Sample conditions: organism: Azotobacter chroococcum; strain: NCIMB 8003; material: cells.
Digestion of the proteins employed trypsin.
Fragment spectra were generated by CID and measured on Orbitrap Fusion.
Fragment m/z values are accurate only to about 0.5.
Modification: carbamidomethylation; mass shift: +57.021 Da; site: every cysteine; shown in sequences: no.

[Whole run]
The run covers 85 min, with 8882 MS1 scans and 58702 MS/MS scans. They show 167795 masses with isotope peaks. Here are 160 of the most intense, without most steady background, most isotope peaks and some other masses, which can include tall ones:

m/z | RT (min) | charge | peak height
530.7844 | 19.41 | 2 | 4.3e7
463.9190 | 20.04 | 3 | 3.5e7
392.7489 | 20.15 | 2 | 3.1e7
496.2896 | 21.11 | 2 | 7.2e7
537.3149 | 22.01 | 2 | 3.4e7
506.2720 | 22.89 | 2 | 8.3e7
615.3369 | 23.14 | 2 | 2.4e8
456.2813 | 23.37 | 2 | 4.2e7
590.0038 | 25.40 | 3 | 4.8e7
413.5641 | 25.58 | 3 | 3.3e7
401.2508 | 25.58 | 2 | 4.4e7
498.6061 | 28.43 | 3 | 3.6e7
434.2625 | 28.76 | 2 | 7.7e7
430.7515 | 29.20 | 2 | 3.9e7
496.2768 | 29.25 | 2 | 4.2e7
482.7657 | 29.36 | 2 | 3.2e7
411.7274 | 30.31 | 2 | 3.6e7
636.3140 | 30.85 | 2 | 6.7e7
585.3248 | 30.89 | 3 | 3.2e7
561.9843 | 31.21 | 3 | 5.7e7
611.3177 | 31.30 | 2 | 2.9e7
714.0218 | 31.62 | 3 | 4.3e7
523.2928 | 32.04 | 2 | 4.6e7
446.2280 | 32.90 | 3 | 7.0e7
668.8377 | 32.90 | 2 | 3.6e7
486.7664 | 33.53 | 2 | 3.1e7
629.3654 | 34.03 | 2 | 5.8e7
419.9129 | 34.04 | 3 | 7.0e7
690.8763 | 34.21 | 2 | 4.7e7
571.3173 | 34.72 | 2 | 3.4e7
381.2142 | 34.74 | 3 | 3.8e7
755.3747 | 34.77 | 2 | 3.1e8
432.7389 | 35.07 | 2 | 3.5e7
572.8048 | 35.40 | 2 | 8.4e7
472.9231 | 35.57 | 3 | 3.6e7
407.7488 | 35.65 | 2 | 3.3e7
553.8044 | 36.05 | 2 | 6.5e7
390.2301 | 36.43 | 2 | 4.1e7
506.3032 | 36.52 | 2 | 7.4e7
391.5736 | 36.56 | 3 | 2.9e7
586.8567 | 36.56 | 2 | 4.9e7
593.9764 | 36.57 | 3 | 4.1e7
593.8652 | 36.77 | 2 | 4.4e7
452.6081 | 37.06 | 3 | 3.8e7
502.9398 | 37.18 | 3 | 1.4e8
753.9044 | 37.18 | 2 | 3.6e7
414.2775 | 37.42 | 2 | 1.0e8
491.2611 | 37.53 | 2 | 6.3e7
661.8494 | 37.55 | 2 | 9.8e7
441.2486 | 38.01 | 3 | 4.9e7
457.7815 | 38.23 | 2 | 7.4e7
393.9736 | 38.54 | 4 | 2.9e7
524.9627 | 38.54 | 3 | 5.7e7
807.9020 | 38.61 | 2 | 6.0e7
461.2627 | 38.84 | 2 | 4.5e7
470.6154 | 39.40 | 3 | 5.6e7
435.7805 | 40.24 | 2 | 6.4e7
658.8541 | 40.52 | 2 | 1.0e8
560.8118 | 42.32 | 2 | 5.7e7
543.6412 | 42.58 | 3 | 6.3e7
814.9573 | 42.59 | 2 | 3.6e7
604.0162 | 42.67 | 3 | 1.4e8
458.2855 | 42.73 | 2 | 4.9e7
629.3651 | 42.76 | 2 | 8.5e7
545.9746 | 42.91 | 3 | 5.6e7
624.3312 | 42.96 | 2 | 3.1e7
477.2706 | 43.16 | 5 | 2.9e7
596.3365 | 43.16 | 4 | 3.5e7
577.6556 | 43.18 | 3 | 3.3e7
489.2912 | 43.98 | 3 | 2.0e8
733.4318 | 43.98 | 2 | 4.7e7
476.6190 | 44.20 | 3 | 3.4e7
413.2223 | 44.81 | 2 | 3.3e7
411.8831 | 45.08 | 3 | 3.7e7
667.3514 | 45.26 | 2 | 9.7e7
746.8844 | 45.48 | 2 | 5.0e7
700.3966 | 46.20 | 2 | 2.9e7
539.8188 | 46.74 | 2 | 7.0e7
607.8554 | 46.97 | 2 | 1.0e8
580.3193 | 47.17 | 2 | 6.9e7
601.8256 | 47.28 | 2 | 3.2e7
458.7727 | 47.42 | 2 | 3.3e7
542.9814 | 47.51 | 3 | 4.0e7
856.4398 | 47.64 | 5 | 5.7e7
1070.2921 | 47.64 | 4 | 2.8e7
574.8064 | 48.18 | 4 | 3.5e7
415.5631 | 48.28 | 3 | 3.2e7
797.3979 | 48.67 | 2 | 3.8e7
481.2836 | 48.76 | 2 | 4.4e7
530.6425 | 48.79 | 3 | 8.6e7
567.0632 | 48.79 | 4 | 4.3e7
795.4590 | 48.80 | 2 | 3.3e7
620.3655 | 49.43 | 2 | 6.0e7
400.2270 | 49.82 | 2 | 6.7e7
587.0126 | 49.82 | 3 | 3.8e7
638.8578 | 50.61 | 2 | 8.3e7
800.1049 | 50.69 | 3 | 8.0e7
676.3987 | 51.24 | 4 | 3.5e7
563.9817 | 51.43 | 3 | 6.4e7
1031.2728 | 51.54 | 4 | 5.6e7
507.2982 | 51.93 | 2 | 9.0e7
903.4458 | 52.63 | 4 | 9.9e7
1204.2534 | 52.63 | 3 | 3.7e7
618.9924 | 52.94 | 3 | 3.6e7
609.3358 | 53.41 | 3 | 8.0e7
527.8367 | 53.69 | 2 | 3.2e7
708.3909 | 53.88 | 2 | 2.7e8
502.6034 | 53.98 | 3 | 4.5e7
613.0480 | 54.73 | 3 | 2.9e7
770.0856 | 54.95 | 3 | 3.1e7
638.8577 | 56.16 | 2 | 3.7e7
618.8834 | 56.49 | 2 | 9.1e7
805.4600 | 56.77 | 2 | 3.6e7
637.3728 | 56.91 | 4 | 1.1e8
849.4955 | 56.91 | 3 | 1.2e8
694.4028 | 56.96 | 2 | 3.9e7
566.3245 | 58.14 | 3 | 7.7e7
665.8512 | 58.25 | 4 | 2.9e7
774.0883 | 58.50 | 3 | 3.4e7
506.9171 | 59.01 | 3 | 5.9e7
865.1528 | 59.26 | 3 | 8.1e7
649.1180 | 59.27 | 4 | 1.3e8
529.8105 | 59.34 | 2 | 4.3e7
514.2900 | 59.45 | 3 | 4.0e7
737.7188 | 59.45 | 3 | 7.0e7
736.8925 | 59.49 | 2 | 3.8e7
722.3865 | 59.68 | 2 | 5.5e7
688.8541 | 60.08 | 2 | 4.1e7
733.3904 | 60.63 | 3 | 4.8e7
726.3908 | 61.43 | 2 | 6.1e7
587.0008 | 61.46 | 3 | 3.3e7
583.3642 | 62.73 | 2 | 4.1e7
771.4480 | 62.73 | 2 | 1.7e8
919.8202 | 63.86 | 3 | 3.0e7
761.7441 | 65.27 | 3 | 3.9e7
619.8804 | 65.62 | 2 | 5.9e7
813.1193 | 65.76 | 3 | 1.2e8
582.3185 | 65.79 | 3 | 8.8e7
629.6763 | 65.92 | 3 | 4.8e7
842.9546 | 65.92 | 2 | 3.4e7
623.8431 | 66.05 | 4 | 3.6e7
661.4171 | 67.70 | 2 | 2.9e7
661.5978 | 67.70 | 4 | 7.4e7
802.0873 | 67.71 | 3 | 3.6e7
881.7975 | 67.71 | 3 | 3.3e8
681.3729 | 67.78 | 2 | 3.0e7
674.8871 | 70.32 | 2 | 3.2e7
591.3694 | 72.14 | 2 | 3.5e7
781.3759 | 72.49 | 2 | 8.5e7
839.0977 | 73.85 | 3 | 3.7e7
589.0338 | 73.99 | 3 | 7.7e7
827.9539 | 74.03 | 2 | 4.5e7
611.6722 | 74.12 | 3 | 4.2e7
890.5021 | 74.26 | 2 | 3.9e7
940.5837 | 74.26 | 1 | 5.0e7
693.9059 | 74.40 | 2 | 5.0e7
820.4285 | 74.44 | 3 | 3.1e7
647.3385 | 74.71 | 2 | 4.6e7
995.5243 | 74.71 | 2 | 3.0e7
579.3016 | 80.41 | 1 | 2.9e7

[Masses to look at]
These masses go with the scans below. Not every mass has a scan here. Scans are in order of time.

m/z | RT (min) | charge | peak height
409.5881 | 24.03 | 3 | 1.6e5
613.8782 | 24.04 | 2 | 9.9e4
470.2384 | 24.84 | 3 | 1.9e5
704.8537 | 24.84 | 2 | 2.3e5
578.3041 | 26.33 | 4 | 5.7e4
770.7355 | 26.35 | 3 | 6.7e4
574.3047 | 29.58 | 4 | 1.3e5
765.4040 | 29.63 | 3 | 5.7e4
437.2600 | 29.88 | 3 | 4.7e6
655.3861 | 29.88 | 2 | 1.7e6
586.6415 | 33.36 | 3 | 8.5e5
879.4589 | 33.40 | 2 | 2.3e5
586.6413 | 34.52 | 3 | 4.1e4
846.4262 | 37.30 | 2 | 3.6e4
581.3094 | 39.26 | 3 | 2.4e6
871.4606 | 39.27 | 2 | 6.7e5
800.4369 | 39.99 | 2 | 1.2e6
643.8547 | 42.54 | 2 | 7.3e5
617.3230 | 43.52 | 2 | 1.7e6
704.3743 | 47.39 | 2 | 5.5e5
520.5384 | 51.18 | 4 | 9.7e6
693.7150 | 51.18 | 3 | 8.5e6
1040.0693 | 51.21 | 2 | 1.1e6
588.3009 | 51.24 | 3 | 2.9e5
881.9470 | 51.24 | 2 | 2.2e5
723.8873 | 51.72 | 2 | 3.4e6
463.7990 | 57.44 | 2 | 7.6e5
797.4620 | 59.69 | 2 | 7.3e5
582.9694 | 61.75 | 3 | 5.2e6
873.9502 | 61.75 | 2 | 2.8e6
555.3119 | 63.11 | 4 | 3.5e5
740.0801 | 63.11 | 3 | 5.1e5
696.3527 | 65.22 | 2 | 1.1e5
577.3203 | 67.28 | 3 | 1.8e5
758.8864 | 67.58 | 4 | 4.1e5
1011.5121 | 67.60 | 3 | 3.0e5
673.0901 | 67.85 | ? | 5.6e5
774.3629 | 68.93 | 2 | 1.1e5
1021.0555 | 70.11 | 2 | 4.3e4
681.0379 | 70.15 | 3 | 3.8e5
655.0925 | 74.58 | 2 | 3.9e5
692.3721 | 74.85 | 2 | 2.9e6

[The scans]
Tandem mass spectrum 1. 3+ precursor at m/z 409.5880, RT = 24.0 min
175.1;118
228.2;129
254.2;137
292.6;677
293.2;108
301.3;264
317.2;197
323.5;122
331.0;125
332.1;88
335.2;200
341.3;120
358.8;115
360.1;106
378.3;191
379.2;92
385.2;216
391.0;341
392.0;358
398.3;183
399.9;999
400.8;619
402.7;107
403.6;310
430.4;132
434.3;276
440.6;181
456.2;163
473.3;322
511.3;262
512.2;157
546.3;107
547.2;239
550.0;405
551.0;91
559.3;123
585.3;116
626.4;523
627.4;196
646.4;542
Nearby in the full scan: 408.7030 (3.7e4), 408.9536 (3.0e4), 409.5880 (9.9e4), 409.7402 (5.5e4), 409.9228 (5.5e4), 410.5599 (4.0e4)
Possible peptides:
  ARLVADQIRGK 98%
Ion assignments:
228.2: b2+
301.3: y5++
341.3: b3+
358.8: y6++
360.1: y3+
403.6: prec-H2O+++
434.3: b8++
456.2: y4-NH3+
473.3: y4+
511.3: b5+
626.4: b6+
627.4: b6+ iso1

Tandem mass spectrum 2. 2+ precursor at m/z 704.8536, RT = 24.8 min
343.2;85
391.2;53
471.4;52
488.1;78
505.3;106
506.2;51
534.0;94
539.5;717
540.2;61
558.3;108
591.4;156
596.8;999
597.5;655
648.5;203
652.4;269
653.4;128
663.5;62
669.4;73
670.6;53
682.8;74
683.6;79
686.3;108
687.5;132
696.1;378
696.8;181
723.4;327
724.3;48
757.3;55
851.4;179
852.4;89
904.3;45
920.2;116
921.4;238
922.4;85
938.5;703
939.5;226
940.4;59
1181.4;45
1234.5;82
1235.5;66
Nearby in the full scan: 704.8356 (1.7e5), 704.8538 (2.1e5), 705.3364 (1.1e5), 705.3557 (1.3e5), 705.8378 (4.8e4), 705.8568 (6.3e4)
Possible peptides:
  INDKSQAFNTDR 99%
Ion assignments:
343.2: b3+
391.2: y3+
471.4: b4+
488.1: y4-NH3+
505.3: y4+
534.0: y9++
558.3: b5+
591.4: y10++
648.5: y11++
652.4: y5+
653.4: y5+ iso1
669.4: b6-NH3+
686.3: b6+
696.1: prec-H2O++
723.4: y6+
724.3: y6+ iso1
757.3: b7+
851.4: y7+
852.4: y7+ iso1
921.4: y8-NH3+
922.4: y8-NH3+ iso1
938.5: y8+
939.5: y8+ iso1
1181.4: y10+
1234.5: b11+
1235.5: b11+ iso1

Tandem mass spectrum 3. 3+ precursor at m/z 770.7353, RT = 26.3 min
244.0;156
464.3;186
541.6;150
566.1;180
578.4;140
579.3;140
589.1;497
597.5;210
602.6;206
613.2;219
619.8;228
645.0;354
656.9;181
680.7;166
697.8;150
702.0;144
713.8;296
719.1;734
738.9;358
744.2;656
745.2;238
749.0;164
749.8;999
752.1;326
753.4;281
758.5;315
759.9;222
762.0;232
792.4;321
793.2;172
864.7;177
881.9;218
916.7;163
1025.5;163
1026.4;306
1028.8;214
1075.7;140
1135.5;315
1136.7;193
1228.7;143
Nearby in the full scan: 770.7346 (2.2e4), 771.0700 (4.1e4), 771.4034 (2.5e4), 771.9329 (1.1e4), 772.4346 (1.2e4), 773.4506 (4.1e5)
Possible peptides:
  RIGHTVEVQDTPENRGM(ox)INK 90%
Ion assignments:
464.3: b4+
578.4: y5+
579.3: y10-H2O++
597.5: b16+++
719.1: y19+++
1025.5: b18++
1135.5: b10+

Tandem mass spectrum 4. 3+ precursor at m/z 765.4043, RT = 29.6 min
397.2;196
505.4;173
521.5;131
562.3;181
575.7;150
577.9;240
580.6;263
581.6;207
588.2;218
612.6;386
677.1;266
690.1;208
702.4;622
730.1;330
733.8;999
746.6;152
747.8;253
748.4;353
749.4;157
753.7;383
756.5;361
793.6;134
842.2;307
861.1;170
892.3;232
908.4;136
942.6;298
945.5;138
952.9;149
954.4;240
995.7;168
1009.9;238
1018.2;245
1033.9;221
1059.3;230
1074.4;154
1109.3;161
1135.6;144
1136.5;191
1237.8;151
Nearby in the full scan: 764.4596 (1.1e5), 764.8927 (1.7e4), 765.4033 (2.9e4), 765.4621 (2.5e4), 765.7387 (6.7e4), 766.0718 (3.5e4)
Possible peptides:
  RIGHTVEVQDTPENRGMINK 90%
Ion assignments:
397.2: b7++
505.4: y4+
562.3: y5+
580.6: y10++
793.6: b7+
892.3: b8+
1074.4: b19++
1135.6: b10+

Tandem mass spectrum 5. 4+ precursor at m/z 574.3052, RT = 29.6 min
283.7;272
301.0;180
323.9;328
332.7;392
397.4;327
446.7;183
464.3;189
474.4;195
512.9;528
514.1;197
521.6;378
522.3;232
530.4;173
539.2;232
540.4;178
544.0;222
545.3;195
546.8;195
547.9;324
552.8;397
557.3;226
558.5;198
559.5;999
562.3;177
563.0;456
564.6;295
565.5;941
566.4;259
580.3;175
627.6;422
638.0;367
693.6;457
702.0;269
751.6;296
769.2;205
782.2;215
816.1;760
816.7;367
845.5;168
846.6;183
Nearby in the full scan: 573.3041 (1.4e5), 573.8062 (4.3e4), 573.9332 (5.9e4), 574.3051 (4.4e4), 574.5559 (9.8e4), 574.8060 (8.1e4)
Same neutral mass as scan 4, at another charge and at about the same time. Shared peaks include that scan's b7++, y5+ and y10++.
Possible peptides:
  RIGHTVEVQDTPENRGMINK 90%
Ion assignments:
332.7: b6++
397.4: b7++
446.7: b8++
464.3: b4+
562.3: y5+
580.3: y10++
638.0: y11++
702.0: y12++
751.6: y13++
816.1: y14++

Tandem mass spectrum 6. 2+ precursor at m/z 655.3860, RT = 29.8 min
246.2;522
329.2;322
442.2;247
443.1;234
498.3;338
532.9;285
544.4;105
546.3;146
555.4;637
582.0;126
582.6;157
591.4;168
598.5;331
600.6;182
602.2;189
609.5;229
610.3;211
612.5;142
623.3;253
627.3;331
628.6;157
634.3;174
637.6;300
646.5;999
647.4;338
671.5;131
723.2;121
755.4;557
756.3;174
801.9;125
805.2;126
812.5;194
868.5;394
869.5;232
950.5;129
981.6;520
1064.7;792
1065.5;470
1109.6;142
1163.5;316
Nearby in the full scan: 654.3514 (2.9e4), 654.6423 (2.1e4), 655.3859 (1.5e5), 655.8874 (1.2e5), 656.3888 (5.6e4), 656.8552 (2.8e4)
Possible peptides:
  SLQLIKEHDVK 50%
  SIQLIKEHDVK 50%
Mass alone cannot separate the I and L versions.
Ion assignments for the first candidate:
246.2: y2+
329.2: b3+
442.2: b4+
498.3: y4+
532.9: b9++
546.3: y9-H2O++
555.4: b5+
627.3: y5+
646.5: prec-H2O++
755.4: y6+
756.3: y6+ iso1
812.5: b7+
868.5: y7+
869.5: y7+ iso1
981.6: y8+
1064.7: b9+
1065.5: b9+ iso1
1109.6: y9+

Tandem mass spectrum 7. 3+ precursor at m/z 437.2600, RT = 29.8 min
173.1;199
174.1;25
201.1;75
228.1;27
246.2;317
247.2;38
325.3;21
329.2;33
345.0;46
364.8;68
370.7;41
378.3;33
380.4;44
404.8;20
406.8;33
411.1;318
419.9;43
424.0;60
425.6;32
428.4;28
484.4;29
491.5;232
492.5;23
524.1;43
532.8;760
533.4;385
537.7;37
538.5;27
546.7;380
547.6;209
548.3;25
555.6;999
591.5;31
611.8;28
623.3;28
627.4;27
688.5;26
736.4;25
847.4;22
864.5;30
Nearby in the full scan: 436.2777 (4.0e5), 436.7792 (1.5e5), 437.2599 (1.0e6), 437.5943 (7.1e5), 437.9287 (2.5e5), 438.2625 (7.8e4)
Possible peptides:
  SLQLIKEHDVK 50%
  SIQLIKEHDVK 50%
Mass alone cannot separate the I and L versions.
Ion assignments for the first candidate:
173.1: a2+
201.1: b2+
246.2: y2+
329.2: b3+
378.3: y6++
406.8: b7++
491.5: y8++
532.8: b9++
555.6: y9++
611.8: y10++
627.4: y5+

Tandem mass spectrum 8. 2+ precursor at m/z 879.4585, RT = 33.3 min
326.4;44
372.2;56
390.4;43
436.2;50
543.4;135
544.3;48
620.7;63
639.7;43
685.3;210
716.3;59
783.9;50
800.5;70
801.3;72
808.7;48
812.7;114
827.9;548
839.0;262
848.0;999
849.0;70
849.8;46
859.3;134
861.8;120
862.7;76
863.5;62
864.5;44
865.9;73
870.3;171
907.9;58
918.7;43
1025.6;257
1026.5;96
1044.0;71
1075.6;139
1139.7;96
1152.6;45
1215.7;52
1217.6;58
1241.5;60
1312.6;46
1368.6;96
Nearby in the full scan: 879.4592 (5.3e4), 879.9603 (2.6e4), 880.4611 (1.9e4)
Possible peptides:
  ELM(ox)GATNPKDAAPGTIR 99%
Ion assignments:
390.4: b3+
543.4: y5+
544.3: y5+ iso1
685.3: y7+
716.3: b7-NH3+
800.5: y8+
870.3: prec-H2O++
1025.6: y10+
1026.5: y10+ iso1
1139.7: y11+
1215.7: b12+
1312.6: b13+
1368.6: y14+

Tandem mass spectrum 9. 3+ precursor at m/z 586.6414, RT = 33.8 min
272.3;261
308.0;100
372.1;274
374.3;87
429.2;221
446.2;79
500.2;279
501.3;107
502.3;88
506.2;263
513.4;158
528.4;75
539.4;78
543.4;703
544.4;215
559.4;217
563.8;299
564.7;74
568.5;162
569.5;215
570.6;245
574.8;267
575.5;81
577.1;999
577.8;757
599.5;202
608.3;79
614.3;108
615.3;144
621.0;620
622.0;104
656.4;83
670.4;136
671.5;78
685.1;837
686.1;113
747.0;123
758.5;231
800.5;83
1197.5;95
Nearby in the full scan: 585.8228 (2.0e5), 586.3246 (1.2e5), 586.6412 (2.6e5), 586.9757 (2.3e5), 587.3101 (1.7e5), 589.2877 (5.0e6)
Possible peptides:
  ELM(ox)GATNPKDAAPGTIR 99%
Ion assignments:
272.3: y5++
308.0: y6++
372.1: b3-H2O+ or y3-NH3+
429.2: b4-H2O+ or y4-NH3+
446.2: y4+
500.2: b5-H2O+ or y15-H2O+++
506.2: y15+++
513.4: y10++
528.4: b10-H2O++
543.4: y5+
544.4: y5+ iso1
563.8: b11-H2O++
570.6: y11++
599.5: b12-H2O++
608.3: b12++
614.3: y6+
621.0: y12++
656.4: y13++
685.1: y14++
758.5: y15++
800.5: y8+
1197.5: b12-H2O+

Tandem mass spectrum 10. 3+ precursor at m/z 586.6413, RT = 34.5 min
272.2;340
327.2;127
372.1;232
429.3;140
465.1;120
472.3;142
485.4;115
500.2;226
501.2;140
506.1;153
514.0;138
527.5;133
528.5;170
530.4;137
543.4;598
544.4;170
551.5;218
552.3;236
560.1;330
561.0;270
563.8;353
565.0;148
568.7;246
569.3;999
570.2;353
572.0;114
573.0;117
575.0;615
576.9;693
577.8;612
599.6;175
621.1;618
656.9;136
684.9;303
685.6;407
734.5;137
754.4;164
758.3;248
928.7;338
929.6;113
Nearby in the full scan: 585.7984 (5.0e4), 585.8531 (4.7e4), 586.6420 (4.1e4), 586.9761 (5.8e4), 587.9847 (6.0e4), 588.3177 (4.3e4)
The same precursor as scan 9. The peaks in common include that scan's y5+, y5++, y12++, y14++, y15++ and y15+++.
Possible peptides:
  ELM(ox)GATNPKDAAPGTIR 99%
Ion assignments:
272.2: y5++
429.3: b4-H2O+ or y4-NH3+
465.1: y9++
500.2: b5-H2O+ or y15-H2O+++
506.1: y15+++
528.5: b10-H2O++
543.4: y5+
544.4: y5+ iso1
563.8: b11-H2O++
573.0: b11++
599.6: b12-H2O++
621.1: y12++
684.9: y14++
685.6: y7+ or b14++
758.3: y15++
928.7: y9+
929.6: y9+ iso1

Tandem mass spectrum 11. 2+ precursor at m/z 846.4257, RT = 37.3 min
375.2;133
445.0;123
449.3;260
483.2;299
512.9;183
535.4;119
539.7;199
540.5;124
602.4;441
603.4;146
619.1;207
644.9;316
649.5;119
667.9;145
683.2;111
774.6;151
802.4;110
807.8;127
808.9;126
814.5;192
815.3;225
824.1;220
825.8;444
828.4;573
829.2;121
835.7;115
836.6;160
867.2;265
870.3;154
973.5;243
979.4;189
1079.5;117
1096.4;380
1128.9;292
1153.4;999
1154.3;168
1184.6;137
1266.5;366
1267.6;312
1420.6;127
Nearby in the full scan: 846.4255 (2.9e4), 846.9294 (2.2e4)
Possible peptides:
  KVVVLGGGDTAMDCNR 90%
Ion assignments:
449.3: y3+
539.7: b5+ or y10-H2O++
825.8: b9+
867.2: y7+
1079.5: y10-NH3+
1096.4: y10+
1128.9: b12+
1153.4: y11+
1154.3: y11+ iso1
1266.5: y12+
1267.6: y12+ iso1

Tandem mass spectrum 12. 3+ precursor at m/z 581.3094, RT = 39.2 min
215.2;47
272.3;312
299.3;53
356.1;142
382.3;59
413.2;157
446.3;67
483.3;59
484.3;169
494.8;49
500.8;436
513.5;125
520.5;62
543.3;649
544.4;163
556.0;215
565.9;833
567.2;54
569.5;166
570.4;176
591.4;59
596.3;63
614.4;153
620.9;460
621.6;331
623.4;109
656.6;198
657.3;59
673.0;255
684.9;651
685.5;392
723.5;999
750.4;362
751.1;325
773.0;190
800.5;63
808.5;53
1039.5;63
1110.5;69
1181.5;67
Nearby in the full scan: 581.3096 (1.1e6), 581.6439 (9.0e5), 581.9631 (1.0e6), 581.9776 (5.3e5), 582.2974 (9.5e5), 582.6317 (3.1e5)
Against scan 10, the neutral mass is about 16.00 Da lighter. Shared peaks include that scan's y5+, y5++, y12++ and y14++. Moved by the same mass, divided by the ion's charge: scan 10's y15++ to 750.4, y15+++ to 500.8.
Possible peptides:
  ELMGATNPKDAAPGTIR 99%
Ion assignments:
215.2: a2+
272.3: y5++
356.1: b3-H2O+
413.2: b4-H2O+
446.3: y4+
484.3: b5-H2O+
500.8: y15+++
513.5: y10++
520.5: b10-H2O++
543.3: y5+
544.4: y5+ iso1
556.0: b11-H2O++
570.4: y11++
591.4: b12-H2O++
596.3: y6-H2O+
614.4: y6+
620.9: y12++
656.6: y13++
684.9: y14++
685.5: y7+
750.4: y15++
800.5: y8+
1039.5: b10-H2O+
1110.5: b11-H2O+
1181.5: b12-H2O+

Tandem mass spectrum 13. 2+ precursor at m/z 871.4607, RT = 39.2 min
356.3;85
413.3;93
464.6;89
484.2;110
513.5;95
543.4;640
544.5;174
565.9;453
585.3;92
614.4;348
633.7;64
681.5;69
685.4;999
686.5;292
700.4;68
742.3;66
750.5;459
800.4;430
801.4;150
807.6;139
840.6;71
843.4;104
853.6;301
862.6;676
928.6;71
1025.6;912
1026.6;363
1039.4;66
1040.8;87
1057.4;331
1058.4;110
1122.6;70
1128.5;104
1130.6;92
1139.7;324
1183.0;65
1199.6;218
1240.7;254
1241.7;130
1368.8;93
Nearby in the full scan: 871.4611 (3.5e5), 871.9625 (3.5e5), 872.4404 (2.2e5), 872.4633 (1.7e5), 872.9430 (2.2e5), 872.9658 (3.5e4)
Same neutral mass as scan 12, in a different charge state and at about the same time. Recurring here: that scan's y5+, y6+, y7+, y8+, y10++ and y15++.
Possible peptides:
  ELMGATNPKDAAPGTIR 99%
Ion assignments:
356.3: b3-H2O+
413.3: b4-H2O+
484.2: b5-H2O+
513.5: y10++
543.4: y5+
544.5: y5+ iso1
585.3: b6-H2O+
614.4: y6+
685.4: y7+
686.5: y7+ iso1
700.4: b7-NH3+
750.5: y15++
800.4: y8+
801.4: y8+ iso1
862.6: prec-H2O++
928.6: y9+
1025.6: y10+
1026.6: y10+ iso1
1039.4: b10-H2O+
1057.4: b10+
1058.4: b10+ iso1
1122.6: y11-NH3+
1128.5: b11+
1139.7: y11+
1199.6: b12+
1240.7: y12+
1241.7: y12+ iso1
1368.8: y14+

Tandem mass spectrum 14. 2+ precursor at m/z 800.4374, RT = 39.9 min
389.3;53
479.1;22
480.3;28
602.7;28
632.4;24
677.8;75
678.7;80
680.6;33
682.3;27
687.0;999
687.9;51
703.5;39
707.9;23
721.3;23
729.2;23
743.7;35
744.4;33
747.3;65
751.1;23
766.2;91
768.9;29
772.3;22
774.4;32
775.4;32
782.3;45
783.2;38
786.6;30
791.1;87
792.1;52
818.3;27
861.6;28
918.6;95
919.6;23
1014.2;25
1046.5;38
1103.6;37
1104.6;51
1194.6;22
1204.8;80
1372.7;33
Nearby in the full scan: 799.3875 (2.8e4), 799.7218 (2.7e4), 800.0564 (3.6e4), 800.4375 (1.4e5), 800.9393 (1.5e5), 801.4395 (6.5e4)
Possible peptides:
  LNPATGQGSATNVTLR 99%
Ion assignments:
389.3: y3+
479.1: b5-H2O+
480.3: b5-NH3+
682.3: b7+
687.0: y14++
703.5: y6+
721.3: b8-H2O+
774.4: y7+
791.1: prec-H2O++
861.6: y8+
918.6: y9+
919.6: y9+ iso1
1046.5: y10+
1103.6: y11+
1194.6: b13-NH3+
1204.8: y12+
1372.7: y14+

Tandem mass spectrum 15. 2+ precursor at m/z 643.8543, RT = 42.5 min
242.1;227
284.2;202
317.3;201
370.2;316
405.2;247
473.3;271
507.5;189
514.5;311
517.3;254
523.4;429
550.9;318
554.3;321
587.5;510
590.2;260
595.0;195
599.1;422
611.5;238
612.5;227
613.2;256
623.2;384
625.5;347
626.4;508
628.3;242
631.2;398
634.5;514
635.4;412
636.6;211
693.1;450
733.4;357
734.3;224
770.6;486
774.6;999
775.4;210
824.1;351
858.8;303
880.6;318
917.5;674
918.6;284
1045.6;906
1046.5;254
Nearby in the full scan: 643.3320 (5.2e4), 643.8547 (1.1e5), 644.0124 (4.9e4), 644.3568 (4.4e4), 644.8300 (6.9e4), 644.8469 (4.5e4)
Possible peptides:
  IQQFEPAGVAAR 90%
Ion assignments:
242.1: b2+
317.3: y3+
370.2: b3+
473.3: y5+
517.3: b4+
523.4: y10++
587.5: y11++
628.3: b5-H2O+
770.6: y8+
917.5: y9+
918.6: y9+ iso1
1045.6: y10+
1046.5: y10+ iso1

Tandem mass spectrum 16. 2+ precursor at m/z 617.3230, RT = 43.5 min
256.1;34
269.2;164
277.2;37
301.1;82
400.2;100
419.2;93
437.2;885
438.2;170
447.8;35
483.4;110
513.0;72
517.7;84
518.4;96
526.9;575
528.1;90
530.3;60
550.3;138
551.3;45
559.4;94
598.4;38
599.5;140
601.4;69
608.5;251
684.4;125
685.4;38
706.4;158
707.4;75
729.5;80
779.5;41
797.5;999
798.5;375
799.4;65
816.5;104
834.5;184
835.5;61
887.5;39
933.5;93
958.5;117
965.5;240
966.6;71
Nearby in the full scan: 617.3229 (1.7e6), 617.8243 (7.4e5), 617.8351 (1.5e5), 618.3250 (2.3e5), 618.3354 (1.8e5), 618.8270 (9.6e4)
Possible peptides:
  DGQVQRLPASY 99%
Ion assignments:
269.2: y2+
301.1: b3+
400.2: b4+
419.2: y4-H2O+
437.2: y4+
438.2: y4+ iso1
447.8: b8++
483.4: b9++
526.9: b10++
550.3: y5+
551.3: y5+ iso1
608.5: prec-H2O++
684.4: b6+
685.4: b6+ iso1
706.4: y6+
707.4: y6+ iso1
779.5: b7-H2O+
797.5: b7+
798.5: b7+ iso1
816.5: y7-H2O+
834.5: y7+
835.5: y7+ iso1
933.5: y8+
965.5: b9+
966.6: b9+ iso1

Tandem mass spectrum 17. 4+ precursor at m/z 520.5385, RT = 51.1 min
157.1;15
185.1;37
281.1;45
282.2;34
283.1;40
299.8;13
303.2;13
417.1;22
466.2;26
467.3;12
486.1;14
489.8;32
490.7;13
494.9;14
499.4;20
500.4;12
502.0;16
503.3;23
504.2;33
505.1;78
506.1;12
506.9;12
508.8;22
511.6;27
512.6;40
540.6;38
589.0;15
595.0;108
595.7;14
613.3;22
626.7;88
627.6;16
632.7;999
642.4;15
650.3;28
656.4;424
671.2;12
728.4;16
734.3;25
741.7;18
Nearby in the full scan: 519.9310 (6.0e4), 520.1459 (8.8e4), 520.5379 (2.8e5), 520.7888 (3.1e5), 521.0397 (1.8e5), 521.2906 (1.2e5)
Possible peptides:
  LALYHSQTKPLVDFYQR 99%
Ion assignments:
185.1: b2+
466.2: y3+
595.0: y14+++
613.3: y4+
632.7: y15+++
656.4: y16+++

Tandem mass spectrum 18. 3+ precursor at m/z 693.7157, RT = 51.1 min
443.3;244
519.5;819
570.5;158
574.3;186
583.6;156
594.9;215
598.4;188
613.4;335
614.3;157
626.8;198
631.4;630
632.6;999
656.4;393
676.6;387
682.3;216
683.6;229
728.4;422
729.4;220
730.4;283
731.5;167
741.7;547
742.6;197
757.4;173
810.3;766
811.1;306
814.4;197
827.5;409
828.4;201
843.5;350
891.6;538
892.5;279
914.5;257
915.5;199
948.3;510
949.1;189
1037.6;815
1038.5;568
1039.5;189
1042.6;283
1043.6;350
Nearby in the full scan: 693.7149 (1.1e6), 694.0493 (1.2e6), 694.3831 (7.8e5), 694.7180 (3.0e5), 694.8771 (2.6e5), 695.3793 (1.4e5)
The same neutral mass as scan 17, in a different charge state and at about the same time. Shared peaks include that scan's y4+, y14+++, y15+++ and y16+++.
Possible peptides:
  LALYHSQTKPLVDFYQR 99%
Ion assignments:
443.3: b4-H2O+
519.5: y8++
570.5: b10++
574.3: y9-H2O++
583.6: y9++
594.9: y14+++
598.4: b5+
613.4: y4+
614.3: y4+ iso1
632.6: y15+++
656.4: y16+++
676.6: b12++
728.4: y5+
729.4: y5+ iso1
741.7: y12++
810.3: y13++
827.5: y6+
828.4: y6+ iso1
891.6: y14++
914.5: b8+
948.3: y15++
1037.6: y8+
1038.5: y8+ iso1
1042.6: b9+

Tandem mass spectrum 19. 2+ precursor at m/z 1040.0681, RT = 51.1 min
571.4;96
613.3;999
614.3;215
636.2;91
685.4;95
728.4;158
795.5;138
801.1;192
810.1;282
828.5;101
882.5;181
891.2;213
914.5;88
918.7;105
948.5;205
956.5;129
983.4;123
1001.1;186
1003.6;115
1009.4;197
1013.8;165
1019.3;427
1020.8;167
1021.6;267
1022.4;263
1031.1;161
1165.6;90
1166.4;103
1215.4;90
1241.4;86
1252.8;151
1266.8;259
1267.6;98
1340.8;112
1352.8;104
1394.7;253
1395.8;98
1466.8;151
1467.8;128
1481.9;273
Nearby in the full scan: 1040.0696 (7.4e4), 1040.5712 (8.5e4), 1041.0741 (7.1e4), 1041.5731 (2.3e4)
Same neutral mass as scan 18, in a different charge state and at about the same time. Shared peaks include that scan's b8+, y4+, y5+ and y13++.
Possible peptides:
  LALYHSQTKPLVDFYQR 99%
Ion assignments:
613.3: y4+
614.3: y4+ iso1
685.4: b6+
728.4: y5+
795.5: b7-H2O+
810.1: y13++
914.5: b8+
1031.1: prec-H2O++
1165.6: y9+
1252.8: b11+
1266.8: y10+
1267.6: y10+ iso1
1394.7: y11+
1395.8: y11+ iso1
1466.8: b13+
1467.8: b13+ iso1
1481.9: y12+

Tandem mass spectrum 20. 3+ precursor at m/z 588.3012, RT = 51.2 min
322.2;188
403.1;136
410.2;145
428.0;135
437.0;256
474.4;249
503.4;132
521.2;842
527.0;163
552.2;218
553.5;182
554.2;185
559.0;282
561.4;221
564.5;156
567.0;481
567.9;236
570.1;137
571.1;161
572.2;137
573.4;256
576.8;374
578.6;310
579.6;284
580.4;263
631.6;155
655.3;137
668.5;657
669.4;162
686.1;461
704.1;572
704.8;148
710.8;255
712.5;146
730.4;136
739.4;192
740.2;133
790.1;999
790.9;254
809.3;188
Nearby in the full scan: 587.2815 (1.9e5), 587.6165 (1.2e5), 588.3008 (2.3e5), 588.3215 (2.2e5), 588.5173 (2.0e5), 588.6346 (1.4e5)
Possible peptides:
  ALTAAGGDIEKAIDDM(ox)R 99%
Ion assignments:
322.2: y2+
410.2: b5-H2O+
437.0: y3+
552.2: y4+
668.5: y12++
704.1: y13++
739.4: y14++
790.1: y15++

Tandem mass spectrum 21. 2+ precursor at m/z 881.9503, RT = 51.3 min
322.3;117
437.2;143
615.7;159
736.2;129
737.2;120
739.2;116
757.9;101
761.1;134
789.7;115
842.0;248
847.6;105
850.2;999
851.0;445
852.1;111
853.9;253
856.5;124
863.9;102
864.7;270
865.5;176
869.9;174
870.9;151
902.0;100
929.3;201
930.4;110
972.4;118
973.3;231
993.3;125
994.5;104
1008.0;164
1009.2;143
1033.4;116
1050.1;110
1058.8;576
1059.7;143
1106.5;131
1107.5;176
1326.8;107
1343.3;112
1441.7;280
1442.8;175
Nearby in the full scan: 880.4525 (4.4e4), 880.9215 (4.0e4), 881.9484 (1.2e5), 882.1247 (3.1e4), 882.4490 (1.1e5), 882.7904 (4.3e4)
Possible peptides:
  ALTAAGGDIEKAIDDM(ox)R 99%
Ion assignments:
322.3: y2+
437.2: y3+
736.2: y6+
993.3: y8+
1106.5: y9+
1326.8: b14+
1441.7: b15+
1442.8: b15+ iso1

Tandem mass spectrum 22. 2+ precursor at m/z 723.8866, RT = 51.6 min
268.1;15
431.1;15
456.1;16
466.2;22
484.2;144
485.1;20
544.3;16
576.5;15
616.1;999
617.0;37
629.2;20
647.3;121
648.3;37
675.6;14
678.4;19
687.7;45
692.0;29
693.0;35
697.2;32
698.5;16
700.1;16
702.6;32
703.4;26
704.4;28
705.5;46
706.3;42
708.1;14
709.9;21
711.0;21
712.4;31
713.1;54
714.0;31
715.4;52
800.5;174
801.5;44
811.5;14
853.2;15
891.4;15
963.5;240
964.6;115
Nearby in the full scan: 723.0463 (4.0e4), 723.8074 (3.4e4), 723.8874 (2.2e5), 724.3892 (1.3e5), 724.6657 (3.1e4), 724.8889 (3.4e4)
Possible peptides:
  TDPGIYPSQEVLK 90%
Ion assignments:
466.2: b5-H2O+
484.2: b5+
485.1: b5+ iso1
616.1: y11++
629.2: b6-H2O+
647.3: b6+
648.3: b6+ iso1
800.5: y7+
801.5: y7+ iso1
963.5: y8+
964.6: y8+ iso1

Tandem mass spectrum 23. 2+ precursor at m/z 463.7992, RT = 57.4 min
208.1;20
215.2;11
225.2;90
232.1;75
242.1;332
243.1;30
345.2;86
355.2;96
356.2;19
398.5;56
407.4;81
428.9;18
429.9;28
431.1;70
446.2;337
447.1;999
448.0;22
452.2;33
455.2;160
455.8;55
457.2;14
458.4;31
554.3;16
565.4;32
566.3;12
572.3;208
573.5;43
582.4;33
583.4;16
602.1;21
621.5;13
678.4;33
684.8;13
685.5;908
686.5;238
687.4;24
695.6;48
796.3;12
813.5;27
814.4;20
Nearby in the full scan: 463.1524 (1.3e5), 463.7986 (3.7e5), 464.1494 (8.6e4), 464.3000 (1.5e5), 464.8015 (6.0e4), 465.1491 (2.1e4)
Possible peptides:
  IQLNLLGR 99%
Ion assignments:
225.2: b2-NH3+
232.1: y2+
242.1: b2+
345.2: y3+
355.2: b3+
356.2: b3+ iso1
407.4: y7++
452.2: b4-NH3+
458.4: y4+
565.4: b5-NH3+
566.3: b5-NH3+ iso1
572.3: y5+
573.5: y5+ iso1
582.4: b5+
583.4: b5+ iso1
678.4: b6-NH3+
685.5: y6+
686.5: y6+ iso1
695.6: b6+
813.5: y7+

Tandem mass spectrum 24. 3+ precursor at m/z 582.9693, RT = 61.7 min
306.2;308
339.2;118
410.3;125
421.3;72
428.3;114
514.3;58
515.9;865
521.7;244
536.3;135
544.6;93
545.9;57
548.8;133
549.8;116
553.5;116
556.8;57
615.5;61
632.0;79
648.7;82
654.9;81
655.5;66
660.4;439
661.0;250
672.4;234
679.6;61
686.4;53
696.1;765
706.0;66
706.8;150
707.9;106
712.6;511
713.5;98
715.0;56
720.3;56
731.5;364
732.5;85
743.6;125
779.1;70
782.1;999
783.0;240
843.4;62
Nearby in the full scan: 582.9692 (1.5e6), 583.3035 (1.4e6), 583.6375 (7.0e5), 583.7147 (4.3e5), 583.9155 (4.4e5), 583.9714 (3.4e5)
Against scan 20, the neutral mass is about 16.00 Da lighter. Shifted by that mass, divided by the ion's charge: scan 20's y2+ to 306.2, y3+ to 421.3, y4+ to 536.3, y12++ to 660.4, y13++ to 696.1.
Possible peptides:
  ALTAAGGDIEKAIDDMR 99%
Ion assignments:
306.2: y2+
339.2: b4-H2O+
410.3: b5-H2O+
421.3: y3+
428.3: b5+
521.7: y15+++
536.3: y4+
545.9: y9++
632.0: y11++
654.9: b14-H2O++
660.4: y12++
696.1: y13++
712.6: b15-H2O++
720.3: y6+
731.5: y14++
782.1: y15++

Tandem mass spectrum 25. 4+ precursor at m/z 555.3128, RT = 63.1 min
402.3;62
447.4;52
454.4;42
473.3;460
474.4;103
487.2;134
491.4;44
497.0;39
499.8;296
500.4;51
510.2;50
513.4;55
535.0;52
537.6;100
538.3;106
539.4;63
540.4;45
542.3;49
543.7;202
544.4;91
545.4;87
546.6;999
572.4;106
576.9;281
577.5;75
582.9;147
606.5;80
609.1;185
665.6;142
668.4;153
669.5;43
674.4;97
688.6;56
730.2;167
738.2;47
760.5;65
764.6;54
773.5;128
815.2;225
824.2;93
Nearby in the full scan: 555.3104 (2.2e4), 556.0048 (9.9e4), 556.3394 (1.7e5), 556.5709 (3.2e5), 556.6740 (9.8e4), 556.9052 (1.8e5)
Possible peptides:
  RVEGDRLVYQLESTVAQVR 90%
Ion assignments:
402.3: y3+
473.3: y4+
474.4: y4+ iso1
487.2: b12+++
572.4: y5+
582.9: b15+++
609.1: b10++
665.6: b11++
730.2: b12++
760.5: y7+
773.5: b13++
815.2: b14-H2O++
824.2: b14++

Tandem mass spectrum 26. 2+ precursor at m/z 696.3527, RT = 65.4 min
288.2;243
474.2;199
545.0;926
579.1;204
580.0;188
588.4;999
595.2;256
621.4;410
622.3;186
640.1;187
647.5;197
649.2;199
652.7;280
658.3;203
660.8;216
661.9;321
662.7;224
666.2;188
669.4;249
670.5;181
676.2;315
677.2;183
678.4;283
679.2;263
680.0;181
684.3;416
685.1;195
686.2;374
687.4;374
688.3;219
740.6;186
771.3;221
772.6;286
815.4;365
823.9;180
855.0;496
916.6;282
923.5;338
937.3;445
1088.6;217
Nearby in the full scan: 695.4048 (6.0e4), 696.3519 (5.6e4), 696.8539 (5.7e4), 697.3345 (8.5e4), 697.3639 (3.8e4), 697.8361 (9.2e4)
Possible peptides:
  SESPEQIFADIR 99%
Ion assignments:
288.2: y2+
474.2: y4+
545.0: y9++
588.4: y10++
621.4: y5+
622.3: y5+ iso1
658.3: b6+
687.4: prec-H2O++
771.3: b7+
1088.6: y9+

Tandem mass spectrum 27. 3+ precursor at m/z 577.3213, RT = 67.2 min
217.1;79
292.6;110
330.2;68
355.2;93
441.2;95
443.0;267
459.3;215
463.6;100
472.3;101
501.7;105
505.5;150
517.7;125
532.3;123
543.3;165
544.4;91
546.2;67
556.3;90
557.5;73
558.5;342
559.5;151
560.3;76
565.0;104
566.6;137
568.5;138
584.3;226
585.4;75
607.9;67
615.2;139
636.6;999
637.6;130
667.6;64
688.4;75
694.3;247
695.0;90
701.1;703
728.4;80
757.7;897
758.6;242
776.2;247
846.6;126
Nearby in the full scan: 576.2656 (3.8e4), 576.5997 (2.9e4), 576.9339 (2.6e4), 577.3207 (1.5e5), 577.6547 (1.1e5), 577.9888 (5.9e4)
Possible peptides:
  TDLEGVLRFDPALQR 99%
Ion assignments:
217.1: b2+
330.2: b3+
441.2: b4-H2O+
443.0: b8++
459.3: b4+
501.7: y8++
505.5: y13+++
558.5: y9++
565.0: b10-H2O++
584.3: y5+
585.4: y5+ iso1
607.9: y10++
615.2: b6+
636.6: y11++
701.1: y12++
728.4: b7+
757.7: y13++
846.6: y7+

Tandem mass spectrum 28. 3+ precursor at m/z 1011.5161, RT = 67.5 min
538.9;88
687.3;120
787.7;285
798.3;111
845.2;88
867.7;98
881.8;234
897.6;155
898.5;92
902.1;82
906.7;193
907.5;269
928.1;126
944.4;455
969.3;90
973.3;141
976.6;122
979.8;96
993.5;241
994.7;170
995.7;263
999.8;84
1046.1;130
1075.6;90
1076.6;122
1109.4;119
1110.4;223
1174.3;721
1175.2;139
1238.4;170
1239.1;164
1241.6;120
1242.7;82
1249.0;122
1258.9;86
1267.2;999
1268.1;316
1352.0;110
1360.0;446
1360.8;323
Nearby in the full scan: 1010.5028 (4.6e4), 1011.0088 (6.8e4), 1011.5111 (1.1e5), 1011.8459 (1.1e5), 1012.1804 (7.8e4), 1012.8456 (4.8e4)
Possible peptides:
  DAQWGEGAEVSTLDGARVDYPKGWGLVR 90%
Ion assignments:
687.3: y6+ or b6+
787.7: y14++
845.2: y15++ or y24+++
944.4: b9+
979.8: b19++
995.7: y18++
1075.6: y9+
1109.4: b21++ or y20++
1238.4: y23++
1360.0: y25++

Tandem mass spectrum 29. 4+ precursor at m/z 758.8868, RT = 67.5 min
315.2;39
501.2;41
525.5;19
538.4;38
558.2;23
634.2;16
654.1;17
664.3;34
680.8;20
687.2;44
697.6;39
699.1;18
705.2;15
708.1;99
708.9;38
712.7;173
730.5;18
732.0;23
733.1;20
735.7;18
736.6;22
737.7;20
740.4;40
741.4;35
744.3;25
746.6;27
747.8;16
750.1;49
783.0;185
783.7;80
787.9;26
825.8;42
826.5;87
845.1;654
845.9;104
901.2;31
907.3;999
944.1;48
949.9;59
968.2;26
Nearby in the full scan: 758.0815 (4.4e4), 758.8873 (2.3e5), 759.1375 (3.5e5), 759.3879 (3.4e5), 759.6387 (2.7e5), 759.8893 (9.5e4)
Possible peptides:
  DAQWGEGAEVSTLDGARVDYPKGWGLVR 99%
Ion assignments:
315.2: b3+
501.2: b4+
538.4: y9++
558.2: b5+
744.3: b7+
783.0: y22+++ or b22+++
845.1: y15++

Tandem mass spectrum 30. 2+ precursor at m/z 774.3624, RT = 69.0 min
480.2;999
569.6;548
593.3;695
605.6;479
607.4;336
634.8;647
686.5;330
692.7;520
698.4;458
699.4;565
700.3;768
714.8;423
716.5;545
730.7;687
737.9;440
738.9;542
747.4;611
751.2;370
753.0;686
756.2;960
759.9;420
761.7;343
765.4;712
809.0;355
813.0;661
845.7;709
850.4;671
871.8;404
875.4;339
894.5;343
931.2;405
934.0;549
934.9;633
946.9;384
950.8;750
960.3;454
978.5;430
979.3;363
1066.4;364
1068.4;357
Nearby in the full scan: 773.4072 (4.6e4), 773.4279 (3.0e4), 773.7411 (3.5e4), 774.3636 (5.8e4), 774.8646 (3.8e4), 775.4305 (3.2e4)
Possible peptides:
  YDMCGAASVLGTFR 99%
Ion assignments:
480.2: y4+
593.3: y5+
765.4: prec-H2O++
850.4: y8+
978.5: y10+
1068.4: b10+

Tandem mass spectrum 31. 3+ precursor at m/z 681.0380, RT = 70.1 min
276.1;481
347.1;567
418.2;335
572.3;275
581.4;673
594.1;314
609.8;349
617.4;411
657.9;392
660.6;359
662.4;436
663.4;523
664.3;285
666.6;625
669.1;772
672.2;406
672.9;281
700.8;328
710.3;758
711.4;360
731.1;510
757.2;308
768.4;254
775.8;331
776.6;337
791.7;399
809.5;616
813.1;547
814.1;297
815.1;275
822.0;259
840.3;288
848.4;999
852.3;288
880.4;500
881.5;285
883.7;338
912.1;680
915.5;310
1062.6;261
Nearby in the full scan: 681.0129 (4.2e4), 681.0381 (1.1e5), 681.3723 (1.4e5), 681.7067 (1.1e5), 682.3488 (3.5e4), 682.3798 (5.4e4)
Possible peptides:
  VRDTAIALYSAAVEYAATR 99%
Ion assignments:
276.1: y2+
347.1: y3+
418.2: y4+
572.3: b11-H2O++
581.4: b11++
657.9: y12++
666.6: b13++
710.3: y6+
711.4: y6+ iso1
731.1: b14++
809.5: y7+
880.4: y8+
881.5: y8+ iso1
883.7: b17++
1062.6: a10+

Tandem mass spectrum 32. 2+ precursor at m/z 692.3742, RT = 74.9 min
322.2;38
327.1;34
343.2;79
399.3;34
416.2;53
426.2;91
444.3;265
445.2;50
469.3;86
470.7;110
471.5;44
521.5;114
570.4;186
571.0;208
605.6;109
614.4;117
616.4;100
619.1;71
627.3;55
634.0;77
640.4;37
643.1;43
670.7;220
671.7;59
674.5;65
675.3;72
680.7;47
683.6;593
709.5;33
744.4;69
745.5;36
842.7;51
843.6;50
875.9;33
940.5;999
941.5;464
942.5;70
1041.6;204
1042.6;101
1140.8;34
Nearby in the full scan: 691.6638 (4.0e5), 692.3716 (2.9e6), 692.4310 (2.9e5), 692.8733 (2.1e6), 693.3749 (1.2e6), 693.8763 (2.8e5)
Possible peptides:
  VGWTPVQFFFR 99%
Ion assignments:
322.2: y2+
343.2: b3+
416.2: a4+
426.2: b4-H2O+
444.3: b4+
445.2: b4+ iso1
469.3: y3+
470.7: y7++
521.5: y8++
605.6: y9-H2O++
614.4: y9++
616.4: y4+
640.4: b6+
683.6: prec-H2O++
744.4: y5+
745.5: y5+ iso1
940.5: y7+
941.5: y7+ iso1
1041.6: y8+
1042.6: y8+ iso1

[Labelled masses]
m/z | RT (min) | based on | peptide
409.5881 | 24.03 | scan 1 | ARLVADQIRGK
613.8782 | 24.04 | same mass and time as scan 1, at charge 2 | ARLVADQIRGK
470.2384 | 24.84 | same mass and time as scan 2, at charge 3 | INDKSQAFNTDR
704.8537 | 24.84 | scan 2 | INDKSQAFNTDR
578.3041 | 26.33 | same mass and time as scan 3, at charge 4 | RIGHTVEVQDTPENRGM(ox)INK
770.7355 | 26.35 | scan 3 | RIGHTVEVQDTPENRGM(ox)INK
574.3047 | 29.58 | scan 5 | RIGHTVEVQDTPENRGMINK
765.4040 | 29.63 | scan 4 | RIGHTVEVQDTPENRGMINK
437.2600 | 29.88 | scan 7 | SLQLIKEHDVK (I or L uncertain)
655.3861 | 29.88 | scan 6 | SLQLIKEHDVK (I or L uncertain)
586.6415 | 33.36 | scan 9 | ELM(ox)GATNPKDAAPGTIR
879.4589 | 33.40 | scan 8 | ELM(ox)GATNPKDAAPGTIR
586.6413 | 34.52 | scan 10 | ELM(ox)GATNPKDAAPGTIR
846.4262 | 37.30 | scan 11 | KVVVLGGGDTAMDCNR
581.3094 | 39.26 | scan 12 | ELMGATNPKDAAPGTIR
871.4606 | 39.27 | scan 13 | ELMGATNPKDAAPGTIR
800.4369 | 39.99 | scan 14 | LNPATGQGSATNVTLR
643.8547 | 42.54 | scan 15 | IQQFEPAGVAAR
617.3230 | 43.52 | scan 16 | DGQVQRLPASY
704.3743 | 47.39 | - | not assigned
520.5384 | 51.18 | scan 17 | LALYHSQTKPLVDFYQR
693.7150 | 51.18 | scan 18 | LALYHSQTKPLVDFYQR
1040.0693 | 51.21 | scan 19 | LALYHSQTKPLVDFYQR
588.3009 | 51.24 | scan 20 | ALTAAGGDIEKAIDDM(ox)R
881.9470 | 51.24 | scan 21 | ALTAAGGDIEKAIDDM(ox)R
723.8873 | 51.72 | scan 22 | TDPGIYPSQEVLK
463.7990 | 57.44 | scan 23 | IQLNLLGR
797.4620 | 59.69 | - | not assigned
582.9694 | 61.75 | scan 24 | ALTAAGGDIEKAIDDMR
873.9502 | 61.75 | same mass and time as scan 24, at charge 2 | ALTAAGGDIEKAIDDMR
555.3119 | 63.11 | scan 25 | RVEGDRLVYQLESTVAQVR
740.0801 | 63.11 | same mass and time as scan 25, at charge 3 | RVEGDRLVYQLESTVAQVR
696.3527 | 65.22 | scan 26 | SESPEQIFADIR
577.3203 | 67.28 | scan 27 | TDLEGVLRFDPALQR
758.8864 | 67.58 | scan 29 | DAQWGEGAEVSTLDGARVDYPKGWGLVR
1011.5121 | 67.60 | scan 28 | DAQWGEGAEVSTLDGARVDYPKGWGLVR
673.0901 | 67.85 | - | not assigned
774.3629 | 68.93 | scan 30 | YDMCGAASVLGTFR
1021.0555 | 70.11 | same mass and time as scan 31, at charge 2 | VRDTAIALYSAAVEYAATR
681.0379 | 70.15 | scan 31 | VRDTAIALYSAAVEYAATR
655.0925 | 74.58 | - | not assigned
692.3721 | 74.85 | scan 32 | VGWTPVQFFFR